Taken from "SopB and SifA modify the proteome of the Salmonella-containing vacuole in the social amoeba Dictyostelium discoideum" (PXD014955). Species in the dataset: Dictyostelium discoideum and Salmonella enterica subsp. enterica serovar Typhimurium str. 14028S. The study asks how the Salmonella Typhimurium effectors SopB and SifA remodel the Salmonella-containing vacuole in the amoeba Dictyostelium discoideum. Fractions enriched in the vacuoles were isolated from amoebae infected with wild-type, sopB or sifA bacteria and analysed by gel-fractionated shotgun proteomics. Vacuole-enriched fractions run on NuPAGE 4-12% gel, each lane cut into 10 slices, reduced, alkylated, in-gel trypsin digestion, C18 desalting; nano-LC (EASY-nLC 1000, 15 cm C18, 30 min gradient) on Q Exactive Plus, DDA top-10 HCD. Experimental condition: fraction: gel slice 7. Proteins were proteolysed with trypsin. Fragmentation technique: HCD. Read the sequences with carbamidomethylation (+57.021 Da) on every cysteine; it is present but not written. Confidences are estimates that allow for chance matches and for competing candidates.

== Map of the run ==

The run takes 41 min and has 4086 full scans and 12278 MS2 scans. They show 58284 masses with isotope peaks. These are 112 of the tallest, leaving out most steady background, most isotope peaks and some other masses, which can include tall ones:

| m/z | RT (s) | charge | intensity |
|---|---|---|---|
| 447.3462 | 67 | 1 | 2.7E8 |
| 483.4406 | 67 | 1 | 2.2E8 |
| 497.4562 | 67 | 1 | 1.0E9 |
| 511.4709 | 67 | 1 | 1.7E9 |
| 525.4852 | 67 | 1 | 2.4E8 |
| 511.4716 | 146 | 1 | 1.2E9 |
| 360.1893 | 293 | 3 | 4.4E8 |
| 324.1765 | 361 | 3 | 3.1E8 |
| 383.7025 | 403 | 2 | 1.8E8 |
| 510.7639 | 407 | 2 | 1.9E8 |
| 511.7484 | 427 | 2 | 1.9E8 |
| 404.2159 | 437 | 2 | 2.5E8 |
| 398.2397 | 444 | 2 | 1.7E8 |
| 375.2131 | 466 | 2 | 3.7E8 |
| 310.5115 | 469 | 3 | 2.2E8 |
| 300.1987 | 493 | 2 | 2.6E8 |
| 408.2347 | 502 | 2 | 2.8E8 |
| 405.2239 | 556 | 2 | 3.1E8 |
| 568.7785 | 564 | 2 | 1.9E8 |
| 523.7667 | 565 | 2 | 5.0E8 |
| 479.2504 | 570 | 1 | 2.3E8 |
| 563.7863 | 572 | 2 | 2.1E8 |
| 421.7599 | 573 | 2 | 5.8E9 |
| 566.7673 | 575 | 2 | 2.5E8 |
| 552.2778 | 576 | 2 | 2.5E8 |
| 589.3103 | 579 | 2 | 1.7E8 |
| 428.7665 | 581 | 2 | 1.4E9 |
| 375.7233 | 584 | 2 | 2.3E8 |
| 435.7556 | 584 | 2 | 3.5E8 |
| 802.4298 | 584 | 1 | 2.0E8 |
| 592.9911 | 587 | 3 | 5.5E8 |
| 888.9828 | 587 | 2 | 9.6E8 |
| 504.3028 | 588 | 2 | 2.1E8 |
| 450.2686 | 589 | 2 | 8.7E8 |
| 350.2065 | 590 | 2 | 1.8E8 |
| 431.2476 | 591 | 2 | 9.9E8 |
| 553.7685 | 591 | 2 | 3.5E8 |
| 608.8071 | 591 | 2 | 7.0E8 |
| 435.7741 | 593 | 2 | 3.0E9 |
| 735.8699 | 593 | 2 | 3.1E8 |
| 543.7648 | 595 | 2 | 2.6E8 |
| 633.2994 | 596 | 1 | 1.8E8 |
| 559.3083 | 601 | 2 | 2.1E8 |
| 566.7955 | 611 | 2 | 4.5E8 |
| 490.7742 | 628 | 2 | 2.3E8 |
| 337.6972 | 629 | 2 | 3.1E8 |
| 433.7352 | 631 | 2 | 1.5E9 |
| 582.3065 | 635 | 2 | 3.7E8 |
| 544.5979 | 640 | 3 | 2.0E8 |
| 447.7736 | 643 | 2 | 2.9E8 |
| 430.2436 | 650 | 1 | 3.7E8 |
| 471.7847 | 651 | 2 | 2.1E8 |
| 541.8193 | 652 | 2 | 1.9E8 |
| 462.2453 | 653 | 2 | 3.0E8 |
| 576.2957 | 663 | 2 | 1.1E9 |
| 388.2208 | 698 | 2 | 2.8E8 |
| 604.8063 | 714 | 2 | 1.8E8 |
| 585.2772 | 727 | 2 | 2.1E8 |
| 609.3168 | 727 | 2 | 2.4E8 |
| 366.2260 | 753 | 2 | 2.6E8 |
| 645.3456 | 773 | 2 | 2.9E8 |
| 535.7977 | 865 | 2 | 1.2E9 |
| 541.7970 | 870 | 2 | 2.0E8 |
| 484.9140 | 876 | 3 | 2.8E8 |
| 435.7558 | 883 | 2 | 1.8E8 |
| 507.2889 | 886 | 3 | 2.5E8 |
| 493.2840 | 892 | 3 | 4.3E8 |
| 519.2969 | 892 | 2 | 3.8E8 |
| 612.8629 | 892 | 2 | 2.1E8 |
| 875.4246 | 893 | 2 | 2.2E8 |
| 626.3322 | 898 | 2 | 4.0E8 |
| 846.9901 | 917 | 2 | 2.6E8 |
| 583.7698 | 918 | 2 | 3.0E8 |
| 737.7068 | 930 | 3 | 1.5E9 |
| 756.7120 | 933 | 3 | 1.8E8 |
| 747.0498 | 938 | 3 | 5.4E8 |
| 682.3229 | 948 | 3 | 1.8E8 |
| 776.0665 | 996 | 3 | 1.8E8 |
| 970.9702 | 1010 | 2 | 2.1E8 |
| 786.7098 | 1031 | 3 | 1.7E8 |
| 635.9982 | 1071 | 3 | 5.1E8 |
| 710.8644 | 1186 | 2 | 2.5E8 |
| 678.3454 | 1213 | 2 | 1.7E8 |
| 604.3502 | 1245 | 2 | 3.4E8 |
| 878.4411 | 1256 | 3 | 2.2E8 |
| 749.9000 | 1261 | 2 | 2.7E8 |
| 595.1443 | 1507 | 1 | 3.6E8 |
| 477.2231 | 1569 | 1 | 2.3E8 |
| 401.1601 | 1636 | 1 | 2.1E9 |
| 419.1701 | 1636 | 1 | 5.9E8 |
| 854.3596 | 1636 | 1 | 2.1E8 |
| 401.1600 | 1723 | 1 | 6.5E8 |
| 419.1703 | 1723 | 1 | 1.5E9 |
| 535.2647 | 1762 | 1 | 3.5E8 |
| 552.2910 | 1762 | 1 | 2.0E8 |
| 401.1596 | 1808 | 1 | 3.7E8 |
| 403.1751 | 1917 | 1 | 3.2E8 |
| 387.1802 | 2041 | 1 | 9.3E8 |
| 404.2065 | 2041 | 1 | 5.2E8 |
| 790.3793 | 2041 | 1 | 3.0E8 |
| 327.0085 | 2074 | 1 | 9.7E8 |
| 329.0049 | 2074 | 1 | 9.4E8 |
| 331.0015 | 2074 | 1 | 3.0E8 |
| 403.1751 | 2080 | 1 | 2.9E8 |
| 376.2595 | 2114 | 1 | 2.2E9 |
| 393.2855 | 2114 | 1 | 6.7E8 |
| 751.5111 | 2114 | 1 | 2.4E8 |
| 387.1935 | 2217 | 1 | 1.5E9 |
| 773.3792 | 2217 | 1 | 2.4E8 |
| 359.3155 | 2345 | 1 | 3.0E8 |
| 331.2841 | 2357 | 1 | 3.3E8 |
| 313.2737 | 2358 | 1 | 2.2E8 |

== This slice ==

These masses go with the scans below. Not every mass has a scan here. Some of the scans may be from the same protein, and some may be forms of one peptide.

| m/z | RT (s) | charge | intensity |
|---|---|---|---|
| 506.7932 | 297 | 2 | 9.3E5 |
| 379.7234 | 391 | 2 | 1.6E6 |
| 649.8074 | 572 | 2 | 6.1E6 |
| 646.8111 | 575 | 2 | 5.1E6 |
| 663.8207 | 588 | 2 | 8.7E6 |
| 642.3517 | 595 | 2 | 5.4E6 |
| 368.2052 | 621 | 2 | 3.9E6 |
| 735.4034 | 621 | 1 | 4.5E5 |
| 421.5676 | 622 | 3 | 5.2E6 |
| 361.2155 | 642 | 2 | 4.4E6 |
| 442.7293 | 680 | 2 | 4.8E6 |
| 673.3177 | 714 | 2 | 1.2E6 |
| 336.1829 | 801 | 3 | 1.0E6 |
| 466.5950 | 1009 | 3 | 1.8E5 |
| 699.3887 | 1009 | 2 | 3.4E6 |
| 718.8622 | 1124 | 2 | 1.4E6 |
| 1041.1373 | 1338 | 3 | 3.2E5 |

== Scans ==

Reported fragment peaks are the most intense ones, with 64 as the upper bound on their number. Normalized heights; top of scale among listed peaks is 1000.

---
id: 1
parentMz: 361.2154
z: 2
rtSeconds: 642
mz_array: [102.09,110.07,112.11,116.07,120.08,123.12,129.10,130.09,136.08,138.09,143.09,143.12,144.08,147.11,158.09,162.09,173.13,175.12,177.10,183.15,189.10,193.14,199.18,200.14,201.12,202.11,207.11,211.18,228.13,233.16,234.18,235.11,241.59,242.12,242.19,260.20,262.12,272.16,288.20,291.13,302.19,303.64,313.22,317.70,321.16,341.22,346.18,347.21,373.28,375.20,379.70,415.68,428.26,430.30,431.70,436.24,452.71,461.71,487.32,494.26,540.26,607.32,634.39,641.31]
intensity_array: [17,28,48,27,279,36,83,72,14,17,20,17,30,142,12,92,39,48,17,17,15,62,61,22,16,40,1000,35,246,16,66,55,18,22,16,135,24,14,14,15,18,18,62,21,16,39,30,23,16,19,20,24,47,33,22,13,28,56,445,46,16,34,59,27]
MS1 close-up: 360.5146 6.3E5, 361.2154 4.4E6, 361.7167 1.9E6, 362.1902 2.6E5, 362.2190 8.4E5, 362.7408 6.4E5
Ion assignments:
147.11  y1 +K
260.20  y2 +I
373.28  y3 +L
430.30  y4 +G
487.32  y5 +G
634.39  y6 +F
317.70  y6²⁺
235.11  b2 +SF
129.10  y1-H2O
130.09  y1-NH3
242.19  y2-H2O
207.11  a2
228.13  internal-GGL
262.12  internal-FGG
341.22  internal-GGLI
375.20  internal-FGGL
120.08  imm. F
Possible peptides:
1) SFGGLIK: 99%
Source protein: Autophagy-related protein 27 (DDB_G0279059, Q54XB6)

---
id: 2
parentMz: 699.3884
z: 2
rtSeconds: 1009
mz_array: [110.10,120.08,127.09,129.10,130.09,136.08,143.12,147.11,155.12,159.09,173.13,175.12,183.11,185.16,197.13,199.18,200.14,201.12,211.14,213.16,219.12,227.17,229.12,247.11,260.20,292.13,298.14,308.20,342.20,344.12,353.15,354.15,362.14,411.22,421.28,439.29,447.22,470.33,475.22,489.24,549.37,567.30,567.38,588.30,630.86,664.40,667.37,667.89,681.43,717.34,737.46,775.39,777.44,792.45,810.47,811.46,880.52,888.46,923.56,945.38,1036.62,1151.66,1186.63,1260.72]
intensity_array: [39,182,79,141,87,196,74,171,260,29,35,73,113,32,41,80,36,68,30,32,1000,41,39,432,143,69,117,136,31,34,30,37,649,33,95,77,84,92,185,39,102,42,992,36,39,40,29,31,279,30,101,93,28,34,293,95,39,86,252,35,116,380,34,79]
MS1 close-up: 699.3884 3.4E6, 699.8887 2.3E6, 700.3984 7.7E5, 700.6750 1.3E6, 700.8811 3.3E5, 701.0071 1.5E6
Ion assignments:
147.11  y1 +K
260.20  y2 +L
470.33  y4 +PI
567.38  y5 +P
681.43  y6 +N
810.47  y7 +E
923.56  y8 +L
1151.66  y10 +DL
247.11  b2 +M(+15.99)V
362.14  b3 +D
475.22  b4 +L
588.30  b5 +L
717.34  b6 +E
129.10  y1-H2O
130.09  y1-NH3
664.40  y6-NH3
183.11  b2-CH4SO
298.14  b3-CH4SO
344.12  b3-H2O
411.22  b4-CH4SO
219.12  a2
447.22  a4
199.18  internal-LL-CO
201.12  internal-DL-CO
211.14  internal-PI
227.17  internal-LL
229.12  internal-DL
308.20  internal-PPI
342.20  internal-DLL
421.28  internal-PPIL
Possible peptides:
1) M(+15.99)VDLLENPPILK: 99%
Source protein: Transmembrane protein (DDB_G0267534, Q55GS7)

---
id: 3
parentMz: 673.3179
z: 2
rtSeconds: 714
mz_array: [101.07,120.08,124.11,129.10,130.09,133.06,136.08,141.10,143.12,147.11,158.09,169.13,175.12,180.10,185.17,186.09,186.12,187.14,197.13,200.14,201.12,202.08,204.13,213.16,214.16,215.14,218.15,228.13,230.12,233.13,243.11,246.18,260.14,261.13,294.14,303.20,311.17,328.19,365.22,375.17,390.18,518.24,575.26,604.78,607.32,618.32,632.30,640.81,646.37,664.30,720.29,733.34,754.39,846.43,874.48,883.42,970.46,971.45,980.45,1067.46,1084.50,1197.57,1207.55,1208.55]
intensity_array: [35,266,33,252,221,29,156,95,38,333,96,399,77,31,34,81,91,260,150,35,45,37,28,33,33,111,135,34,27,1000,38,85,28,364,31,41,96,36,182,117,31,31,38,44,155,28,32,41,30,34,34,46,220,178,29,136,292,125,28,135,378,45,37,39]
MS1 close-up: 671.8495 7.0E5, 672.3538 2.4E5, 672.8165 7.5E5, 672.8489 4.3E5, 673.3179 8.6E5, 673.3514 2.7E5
Ion assignments:
147.11  y1 +K
218.15  y2 +A
365.22  y3 +F
607.32  y5 +NQ
754.39  y6 +F
883.42  y7 +E
970.46  y8 +S
1084.50  y9 +N
1197.57  y10 +L
261.13  b2 +M(+15.99)L
375.17  b3 +N
129.10  y1-H2O
130.09  y1-NH3
200.14  y2-H2O
201.12  y2-NH3
1067.46  y9-NH3
197.13  b2-CH4SO
311.17  b3-CH4SO
720.29  b6-H2O
233.13  a2
640.81  prec-CH4SO²⁺
664.30  prec-NH3²⁺
202.08  internal-NS
228.13  internal-LN
243.11  internal-NQ
390.18  internal-FNQ
101.07  imm. Q
120.08  imm. F
Possible peptides:
1) M(+15.99)LNSEFNQFAK with an M+1 precursor: 99%
Source protein: GST C-terminal domain-containing protein (DDB_G0286341, Q54M03)

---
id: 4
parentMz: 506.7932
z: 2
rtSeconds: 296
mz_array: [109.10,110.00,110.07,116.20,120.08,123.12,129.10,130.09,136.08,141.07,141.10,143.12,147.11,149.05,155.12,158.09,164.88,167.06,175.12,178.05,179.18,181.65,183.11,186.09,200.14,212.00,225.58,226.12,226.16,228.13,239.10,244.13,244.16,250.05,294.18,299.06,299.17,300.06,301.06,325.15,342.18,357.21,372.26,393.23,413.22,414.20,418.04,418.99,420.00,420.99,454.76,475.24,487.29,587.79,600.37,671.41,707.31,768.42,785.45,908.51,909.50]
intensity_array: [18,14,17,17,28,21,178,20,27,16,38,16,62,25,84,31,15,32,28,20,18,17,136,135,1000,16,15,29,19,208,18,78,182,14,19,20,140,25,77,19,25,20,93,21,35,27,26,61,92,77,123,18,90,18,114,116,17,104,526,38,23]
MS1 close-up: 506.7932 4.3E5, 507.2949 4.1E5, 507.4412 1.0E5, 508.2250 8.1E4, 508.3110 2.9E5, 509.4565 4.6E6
Ion assignments:
147.11  y1 +K
244.16  y2 +P
372.26  y3 +K
487.29  y4 +D
600.37  y5 +I
671.41  y6 +A
785.45  y7 +N
393.23  y7²⁺
228.13  b2 +NI
342.18  b3 +N
413.22  b4 +A
129.10  y1-H2O
130.09  y1-NH3
226.16  y2-H2O
768.42  y7-NH3
325.15  b3-NH3
200.14  a2
158.09  internal-NA-CO
186.09  internal-NA
244.13  internal-DK
299.17  internal-INA
357.21  internal-IDK
414.20  internal-NAID
Possible peptides:
1) NINAIDKPK: 99%
Source protein: TatD-related DNAse (DDB_G0269630, Q55DK1)

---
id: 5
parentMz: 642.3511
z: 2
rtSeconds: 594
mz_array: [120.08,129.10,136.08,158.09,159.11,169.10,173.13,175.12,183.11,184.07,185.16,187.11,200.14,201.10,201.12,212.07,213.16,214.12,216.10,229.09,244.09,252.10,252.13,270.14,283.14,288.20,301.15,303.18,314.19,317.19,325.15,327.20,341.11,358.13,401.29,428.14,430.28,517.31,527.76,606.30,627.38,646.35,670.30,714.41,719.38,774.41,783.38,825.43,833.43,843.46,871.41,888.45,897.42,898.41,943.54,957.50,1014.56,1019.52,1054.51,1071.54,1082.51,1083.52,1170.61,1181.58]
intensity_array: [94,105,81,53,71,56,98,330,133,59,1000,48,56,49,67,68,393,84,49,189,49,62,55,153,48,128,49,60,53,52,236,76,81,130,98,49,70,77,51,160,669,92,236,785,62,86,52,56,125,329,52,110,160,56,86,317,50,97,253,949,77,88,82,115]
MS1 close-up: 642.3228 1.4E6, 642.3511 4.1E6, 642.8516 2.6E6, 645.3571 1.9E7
Ion assignments:
175.12  y1 +R
288.20  y2 +I
401.29  y3 +I
627.38  y5 +PE
314.19  y5²⁺
714.41  y6 +S
843.46  y7 +E
957.50  y8 +N
1071.54  y9 +N
1170.61  y10 +V
213.16  b2 +IV
327.20  b3 +N
158.09  y1-NH3
1054.51  y9-NH3
527.76  y9-NH3²⁺
185.16  a2
201.10  internal-NN-CO
214.12  internal-VN
216.10  internal-NE-CO
229.09  internal-NN
244.09  internal-NE
358.13  internal-NNE
Possible peptides:
1) IVNNESPEIIR: 99%
Source protein: GST C-terminal domain-containing protein (DDB_G0286341, Q54M03)

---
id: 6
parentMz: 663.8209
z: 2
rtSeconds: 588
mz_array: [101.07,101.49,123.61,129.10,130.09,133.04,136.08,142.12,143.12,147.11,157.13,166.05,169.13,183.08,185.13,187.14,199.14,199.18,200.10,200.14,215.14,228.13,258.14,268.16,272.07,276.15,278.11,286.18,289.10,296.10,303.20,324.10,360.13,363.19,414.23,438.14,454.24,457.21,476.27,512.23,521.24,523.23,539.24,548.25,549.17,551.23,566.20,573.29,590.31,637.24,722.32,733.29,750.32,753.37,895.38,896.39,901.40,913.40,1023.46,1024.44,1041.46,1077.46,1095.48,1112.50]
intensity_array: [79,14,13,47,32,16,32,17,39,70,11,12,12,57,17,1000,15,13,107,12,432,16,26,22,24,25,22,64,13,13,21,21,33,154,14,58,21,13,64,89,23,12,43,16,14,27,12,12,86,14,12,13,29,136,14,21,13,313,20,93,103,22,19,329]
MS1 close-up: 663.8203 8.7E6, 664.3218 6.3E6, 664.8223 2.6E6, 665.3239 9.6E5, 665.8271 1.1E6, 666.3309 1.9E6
Ion assignments:
147.11  y1 +K
276.15  y2 +E
363.19  y3 +S
476.27  y4 +I
590.31  y5 +N
753.37  y6 +Y
913.40  y7 +C
457.21  y7²⁺
1041.46  y8 +Q
521.24  y8²⁺
1112.50  y9 +A
215.14  b2 +TL
286.18  b3 +A
414.23  b4 +Q
129.10  y1-H2O
130.09  y1-NH3
258.14  y2-H2O
573.29  y5-NH3
896.39  y7-NH3
1024.44  y8-NH3
512.23  y8-H2O²⁺
1095.48  y9-NH3
268.16  b3-H2O
187.14  a2
157.13  internal-LA-CO
185.13  internal-LA
200.10  internal-AQ
200.14  internal-NI-CO
228.13  internal-NI
278.11  internal-YN
289.10  internal-QC
296.10  internal-CY-CO
324.10  internal-CY
360.13  internal-AQC
438.14  internal-CYN
551.23  internal-CYNI
566.20  internal-QCYN
101.07  imm. Q
133.04  imm. C(cam)
136.08  imm. Y
Possible peptides:
1) TLAQCYNISEK: 99%
Source protein: TatD-related DNAse (DDB_G0269630, Q55DK1)

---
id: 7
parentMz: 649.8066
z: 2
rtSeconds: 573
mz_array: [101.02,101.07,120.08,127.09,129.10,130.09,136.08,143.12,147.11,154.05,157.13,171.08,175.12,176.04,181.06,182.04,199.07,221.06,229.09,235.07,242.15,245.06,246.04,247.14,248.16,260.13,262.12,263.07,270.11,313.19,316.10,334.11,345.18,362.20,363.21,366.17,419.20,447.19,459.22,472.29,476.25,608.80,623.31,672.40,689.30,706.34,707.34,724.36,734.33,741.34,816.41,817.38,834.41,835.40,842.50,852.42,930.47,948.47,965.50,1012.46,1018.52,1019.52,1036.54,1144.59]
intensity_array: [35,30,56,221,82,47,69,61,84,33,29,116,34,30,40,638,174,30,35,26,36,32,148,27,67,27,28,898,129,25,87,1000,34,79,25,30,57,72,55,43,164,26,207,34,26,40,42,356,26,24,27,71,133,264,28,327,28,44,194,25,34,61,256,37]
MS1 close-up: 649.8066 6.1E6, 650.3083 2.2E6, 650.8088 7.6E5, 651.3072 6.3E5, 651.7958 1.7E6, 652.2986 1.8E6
Ion assignments:
147.11  y1 +K
248.16  y2 +T
362.20  y3 +N
476.25  y4 +N
623.31  y5 +F
724.36  y6 +T
852.42  y7 +Q
965.50  y8 +L
1036.54  y9 +A
263.07  b2 +DM(+15.99)
334.11  b3 +A
447.19  b4 +L
129.10  y1-H2O
130.09  y1-NH3
345.18  y3-NH3
459.22  y4-NH3
707.34  y6-NH3
834.41  y7-H2O
835.40  y7-NH3
1019.52  y9-NH3
199.07  b2-CH4SO
245.06  b2-H2O
270.11  b3-CH4SO
316.10  b3-H2O
235.07  a2
419.20  a4
229.09  internal-NN
242.15  internal-LQ
262.12  internal-FN
313.19  internal-ALQ
101.07  imm. Q
120.08  imm. F
Possible peptides:
1) DM(+15.99)ALQTFNNTK: 99%
Source protein: TatD-related DNAse (DDB_G0269630, Q55DK1)

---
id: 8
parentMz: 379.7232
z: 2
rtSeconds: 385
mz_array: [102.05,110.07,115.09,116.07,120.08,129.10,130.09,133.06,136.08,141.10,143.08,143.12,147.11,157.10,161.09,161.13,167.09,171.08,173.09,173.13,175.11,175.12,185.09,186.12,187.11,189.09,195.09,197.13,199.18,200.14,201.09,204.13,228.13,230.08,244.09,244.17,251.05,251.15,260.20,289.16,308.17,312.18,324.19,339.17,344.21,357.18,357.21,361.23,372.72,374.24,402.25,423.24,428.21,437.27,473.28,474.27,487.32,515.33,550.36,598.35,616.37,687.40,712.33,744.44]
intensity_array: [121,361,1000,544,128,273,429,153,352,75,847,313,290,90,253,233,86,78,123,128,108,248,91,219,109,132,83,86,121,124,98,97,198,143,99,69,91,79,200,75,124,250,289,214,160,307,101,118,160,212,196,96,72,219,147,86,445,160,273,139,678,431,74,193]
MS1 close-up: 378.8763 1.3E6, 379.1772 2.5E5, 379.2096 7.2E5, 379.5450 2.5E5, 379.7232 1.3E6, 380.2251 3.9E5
Ion assignments:
147.11  y1 +K
260.20  y2 +I
374.24  y3 +N
487.32  y4 +L
244.17  y4²⁺
616.37  y5 +E
687.40  y6 +A
143.08  b2 +AA
129.10  y1-H2O
130.09  y1-NH3
357.21  y3-NH3
598.35  y5-H2O
115.09  a2
339.17  internal-ELN-H2O
357.18  internal-ELN
102.05  imm. E
Possible peptides:
1) AAELNIK: 99%
Source protein: Large ribosomal subunit protein eL32 (rpl32, Q55AB5)

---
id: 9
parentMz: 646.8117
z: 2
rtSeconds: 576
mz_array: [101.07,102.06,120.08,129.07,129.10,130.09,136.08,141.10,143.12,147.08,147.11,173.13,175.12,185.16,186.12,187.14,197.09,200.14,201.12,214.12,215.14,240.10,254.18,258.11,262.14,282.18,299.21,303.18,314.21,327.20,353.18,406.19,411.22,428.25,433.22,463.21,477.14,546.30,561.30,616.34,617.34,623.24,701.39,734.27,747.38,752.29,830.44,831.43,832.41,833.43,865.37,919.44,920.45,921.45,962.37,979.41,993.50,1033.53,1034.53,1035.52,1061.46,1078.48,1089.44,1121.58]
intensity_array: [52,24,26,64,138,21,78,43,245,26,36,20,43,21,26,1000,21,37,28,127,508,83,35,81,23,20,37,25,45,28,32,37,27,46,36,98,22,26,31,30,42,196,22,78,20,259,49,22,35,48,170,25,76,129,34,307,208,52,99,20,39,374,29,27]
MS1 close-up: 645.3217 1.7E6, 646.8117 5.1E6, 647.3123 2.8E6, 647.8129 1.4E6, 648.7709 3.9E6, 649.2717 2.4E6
Ion assignments:
147.11  y1 +K
262.14  y2 +D
406.19  y4 +GS
463.21  y5 +G
623.24  y6 +C
752.29  y7 +E
865.37  y8 +I
979.41  y9 +N
1078.48  y10 +V
215.14  b2 +TI
314.21  b3 +V
428.25  b4 +N
129.10  y1-H2O
130.09  y1-NH3
734.27  y7-H2O
1061.46  y10-NH3
411.22  b4-NH3
187.14  a2
186.12  internal-VN-CO
214.12  internal-VN
327.20  internal-IVN
102.06  imm. E
Possible peptides:
1) TIVNIECGGSDK: 99%
Source protein: Autophagy-related protein 27 (DDB_G0279059, Q54XB6)

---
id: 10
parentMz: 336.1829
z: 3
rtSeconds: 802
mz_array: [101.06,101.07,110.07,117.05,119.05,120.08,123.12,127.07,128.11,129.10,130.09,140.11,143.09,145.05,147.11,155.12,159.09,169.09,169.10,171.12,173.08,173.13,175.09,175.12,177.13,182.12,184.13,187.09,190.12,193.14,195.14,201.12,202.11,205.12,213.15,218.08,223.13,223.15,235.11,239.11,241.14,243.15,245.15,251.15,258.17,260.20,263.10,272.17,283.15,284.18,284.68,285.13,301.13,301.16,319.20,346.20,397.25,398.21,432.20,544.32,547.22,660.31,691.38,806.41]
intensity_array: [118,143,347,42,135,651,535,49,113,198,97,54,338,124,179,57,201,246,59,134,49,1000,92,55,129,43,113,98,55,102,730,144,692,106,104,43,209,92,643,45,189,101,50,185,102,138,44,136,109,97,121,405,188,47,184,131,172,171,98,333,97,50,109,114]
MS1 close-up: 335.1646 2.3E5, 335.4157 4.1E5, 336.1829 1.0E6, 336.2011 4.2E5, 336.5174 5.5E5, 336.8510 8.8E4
Ion assignments:
147.11  y1 +K
260.20  y2 +I
397.25  y3 +H
544.32  y4 +F
346.20  y5²⁺ +F
806.41  y6 +D
201.12  b2 +TV
129.10  y1-H2O
130.09  y1-NH3
173.13  a2
398.21  internal-FHI
432.20  internal-FFH
547.22  internal-DFFH
110.07  imm. H
120.08  imm. F
Possible peptides:
1) TVDFFHIK: 95%
Source protein: GST C-terminal domain-containing protein (DDB_G0286341, Q54M03)

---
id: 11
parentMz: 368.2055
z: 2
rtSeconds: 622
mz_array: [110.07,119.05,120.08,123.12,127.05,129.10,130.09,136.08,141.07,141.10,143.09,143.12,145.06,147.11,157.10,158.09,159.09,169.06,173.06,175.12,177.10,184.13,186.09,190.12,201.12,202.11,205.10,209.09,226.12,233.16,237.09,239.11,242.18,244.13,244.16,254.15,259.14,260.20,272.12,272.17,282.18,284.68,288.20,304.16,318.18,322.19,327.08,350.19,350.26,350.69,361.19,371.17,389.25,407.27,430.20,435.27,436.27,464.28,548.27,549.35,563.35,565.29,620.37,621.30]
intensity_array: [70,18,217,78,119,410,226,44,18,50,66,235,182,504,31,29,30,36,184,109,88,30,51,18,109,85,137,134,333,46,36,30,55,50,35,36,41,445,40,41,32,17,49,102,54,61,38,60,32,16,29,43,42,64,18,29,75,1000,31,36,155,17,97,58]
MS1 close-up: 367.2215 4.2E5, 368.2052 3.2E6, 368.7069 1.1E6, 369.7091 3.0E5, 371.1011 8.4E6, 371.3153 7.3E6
Ion assignments:
147.11  y1 +K
260.20  y2 +I
407.27  y3 +F
464.28  y4 +G
563.35  y5 +V
282.18  y5²⁺
620.37  y6 +G
173.06  b2 +DG
272.12  b3 +V
129.10  y1-H2O
130.09  y1-NH3
242.18  y2-H2O
389.25  y3-H2O
145.06  a2
244.13  a3
157.10  internal-GV
177.10  internal-GF-CO
205.10  internal-GF
304.16  internal-VGF
318.18  internal-GFI
361.19  internal-GVGF
120.08  imm. F
Possible peptides:
1) DGVGFIK: 99%
Source protein: Autophagy-related protein 27 (DDB_G0279059, Q54XB6)

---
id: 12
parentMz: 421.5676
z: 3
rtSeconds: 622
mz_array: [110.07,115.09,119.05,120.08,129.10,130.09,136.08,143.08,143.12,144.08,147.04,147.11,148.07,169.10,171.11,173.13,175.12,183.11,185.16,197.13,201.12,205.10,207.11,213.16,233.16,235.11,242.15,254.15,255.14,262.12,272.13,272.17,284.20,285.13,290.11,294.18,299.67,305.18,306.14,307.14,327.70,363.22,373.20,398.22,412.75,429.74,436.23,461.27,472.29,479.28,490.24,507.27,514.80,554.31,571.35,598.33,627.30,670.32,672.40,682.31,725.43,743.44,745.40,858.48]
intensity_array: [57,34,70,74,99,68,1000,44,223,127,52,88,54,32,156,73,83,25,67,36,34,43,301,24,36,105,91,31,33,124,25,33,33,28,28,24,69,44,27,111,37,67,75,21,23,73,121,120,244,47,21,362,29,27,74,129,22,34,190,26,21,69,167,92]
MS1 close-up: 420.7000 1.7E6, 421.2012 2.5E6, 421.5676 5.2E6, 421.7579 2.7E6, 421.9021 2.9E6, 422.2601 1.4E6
Ion assignments:
147.11  y1 +K
305.18  y3 +SA
461.27  y5 +GV
598.33  y6 +H
299.67  y6²⁺
745.40  y7 +F
373.20  y7²⁺
858.48  y8 +I
429.74  y8²⁺
479.28  y9²⁺ +V
514.80  y10²⁺ +A
235.11  b2 +YA
306.14  b3 +A
129.10  y1-H2O
130.09  y1-NH3
201.12  y2-NH3
207.11  a2
115.09  internal-AA-CO
143.08  internal-AA
143.12  internal-AV-CO
171.11  internal-AV
185.16  internal-VI-CO
213.16  internal-VI
242.15  internal-AAV
284.20  internal-AVI
285.13  internal-FH
398.22  internal-IFH
110.07  imm. H
120.08  imm. F
136.08  imm. Y
Possible peptides:
1) YAAVIFHGVSAK: 99%
Source protein: Large ribosomal subunit protein eL32 (rpl32, Q55AB5)

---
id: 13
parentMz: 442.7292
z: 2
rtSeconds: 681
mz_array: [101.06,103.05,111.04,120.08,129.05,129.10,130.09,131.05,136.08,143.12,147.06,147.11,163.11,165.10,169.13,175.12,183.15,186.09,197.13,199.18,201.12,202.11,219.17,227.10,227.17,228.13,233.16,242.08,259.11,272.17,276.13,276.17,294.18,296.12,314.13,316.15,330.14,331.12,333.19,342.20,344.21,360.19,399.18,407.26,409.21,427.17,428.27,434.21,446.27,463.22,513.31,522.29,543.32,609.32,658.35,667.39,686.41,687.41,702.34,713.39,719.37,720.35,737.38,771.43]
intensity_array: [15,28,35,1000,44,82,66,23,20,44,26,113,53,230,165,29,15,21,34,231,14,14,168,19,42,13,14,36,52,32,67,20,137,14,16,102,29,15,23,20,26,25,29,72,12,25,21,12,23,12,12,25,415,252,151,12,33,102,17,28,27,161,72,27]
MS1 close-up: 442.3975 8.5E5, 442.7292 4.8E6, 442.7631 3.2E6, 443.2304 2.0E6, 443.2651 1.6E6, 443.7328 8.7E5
Ion assignments:
147.11  y1 +K
294.18  y2 +F
407.26  y3 +L
522.29  y4 +D
609.32  y5 +S
737.38  y6 +Q
276.13  b2 +FQ
129.10  y1-H2O
130.09  y1-NH3
276.17  y2-H2O
719.37  y6-H2O
720.35  y6-NH3
360.19  y6-H2O²⁺
259.11  b2-NH3
434.21  prec-NH3²⁺
316.15  internal-SDL
331.12  internal-QSD
463.22  internal-SDLF
120.08  imm. F
Possible peptides:
1) FQSDLFK: 99%
Source protein: Large ribosomal subunit protein eL32 (rpl32, Q55AB5)

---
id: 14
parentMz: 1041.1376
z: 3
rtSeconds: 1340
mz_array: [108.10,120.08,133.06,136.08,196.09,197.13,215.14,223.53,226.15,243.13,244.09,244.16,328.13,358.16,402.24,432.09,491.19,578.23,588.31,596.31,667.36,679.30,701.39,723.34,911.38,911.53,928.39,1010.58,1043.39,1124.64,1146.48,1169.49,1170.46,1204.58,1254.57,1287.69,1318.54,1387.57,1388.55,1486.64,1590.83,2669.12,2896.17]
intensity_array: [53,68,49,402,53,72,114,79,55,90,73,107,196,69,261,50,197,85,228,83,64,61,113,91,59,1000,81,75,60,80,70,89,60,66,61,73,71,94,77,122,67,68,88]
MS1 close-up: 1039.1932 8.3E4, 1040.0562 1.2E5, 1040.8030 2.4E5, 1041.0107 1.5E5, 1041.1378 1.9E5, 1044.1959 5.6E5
Ion assignments:
244.16  y2 +PK
596.31  y5 +HTN
928.39  y8 +CGD
1387.57  y12
1486.64  y13 +V
243.13  b2 +LE
358.16  b3 +D
226.15  y2-H2O
215.14  a2
136.08  imm. Y
Possible peptides:
1) LEDQEGYDTIEQVIVACLDCGDHTNPK with an M+2 precursor: 90%
Source protein: ER membrane protein complex subunit 2 (emc2, Q86K48)

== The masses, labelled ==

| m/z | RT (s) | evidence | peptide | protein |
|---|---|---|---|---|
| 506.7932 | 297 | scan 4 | NINAIDKPK | TatD-related DNAse (Q55DK1) |
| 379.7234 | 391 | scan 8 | AAELNIK | rpl32 |
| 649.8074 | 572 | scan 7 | DM(+15.99)ALQTFNNTK | TatD-related DNAse (Q55DK1) |
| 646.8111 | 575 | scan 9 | TIVNIECGGSDK | Autophagy-related protein 27 (Q54XB6) |
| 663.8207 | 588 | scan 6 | TLAQCYNISEK | TatD-related DNAse (Q55DK1) |
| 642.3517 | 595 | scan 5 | IVNNESPEIIR | GST C-terminal domain-containing protein (Q54M03) |
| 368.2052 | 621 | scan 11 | DGVGFIK | Autophagy-related protein 27 (Q54XB6) |
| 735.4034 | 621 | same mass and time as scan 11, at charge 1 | DGVGFIK | Autophagy-related protein 27 (Q54XB6) |
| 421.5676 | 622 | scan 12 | YAAVIFHGVSAK | rpl32 |
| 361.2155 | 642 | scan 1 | SFGGLIK | Autophagy-related protein 27 (Q54XB6) |
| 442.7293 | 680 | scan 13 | FQSDLFK | rpl32 |
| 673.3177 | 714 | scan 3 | M(+15.99)LNSEFNQFAK with an M+1 precursor | GST C-terminal domain-containing protein (Q54M03) |
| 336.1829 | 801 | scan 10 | TVDFFHIK | GST C-terminal domain-containing protein (Q54M03) |
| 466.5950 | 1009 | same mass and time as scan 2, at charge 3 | M(+15.99)VDLLENPPILK | Transmembrane protein (Q55GS7) |
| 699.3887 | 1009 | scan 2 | M(+15.99)VDLLENPPILK | Transmembrane protein (Q55GS7) |
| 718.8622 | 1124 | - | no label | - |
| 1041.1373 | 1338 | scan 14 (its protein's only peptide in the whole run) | LEDQEGYDTIEQVIVACLDCGDHTNPK with an M+2 precursor | emc2 (rests on one peptide) |

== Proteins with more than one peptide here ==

- Scans 1, 9 and 11: 3 peptides of Autophagy-related protein 27 (DDB_G0279059, Q54XB6). These scans cover residues 133-144 and 224-237 of its 252 residues.
- Scans 3, 5 and 10: 3 peptides of GST C-terminal domain-containing protein (DDB_G0286341, Q54M03). These scans cover residues 140-161 and 283-290 of its 324 residues.
- Scans 4, 6 and 7: 3 peptides of TatD-related DNAse (DDB_G0269630, Q55DK1). These scans cover residues 291-299 and 321-342 of its 348 residues.
- Scans 8, 12 and 13: 3 peptides of Large ribosomal subunit protein eL32 (rpl32, Q55AB5). These scans cover residues 21-27, 93-104 and 113-119 of its 133 residues.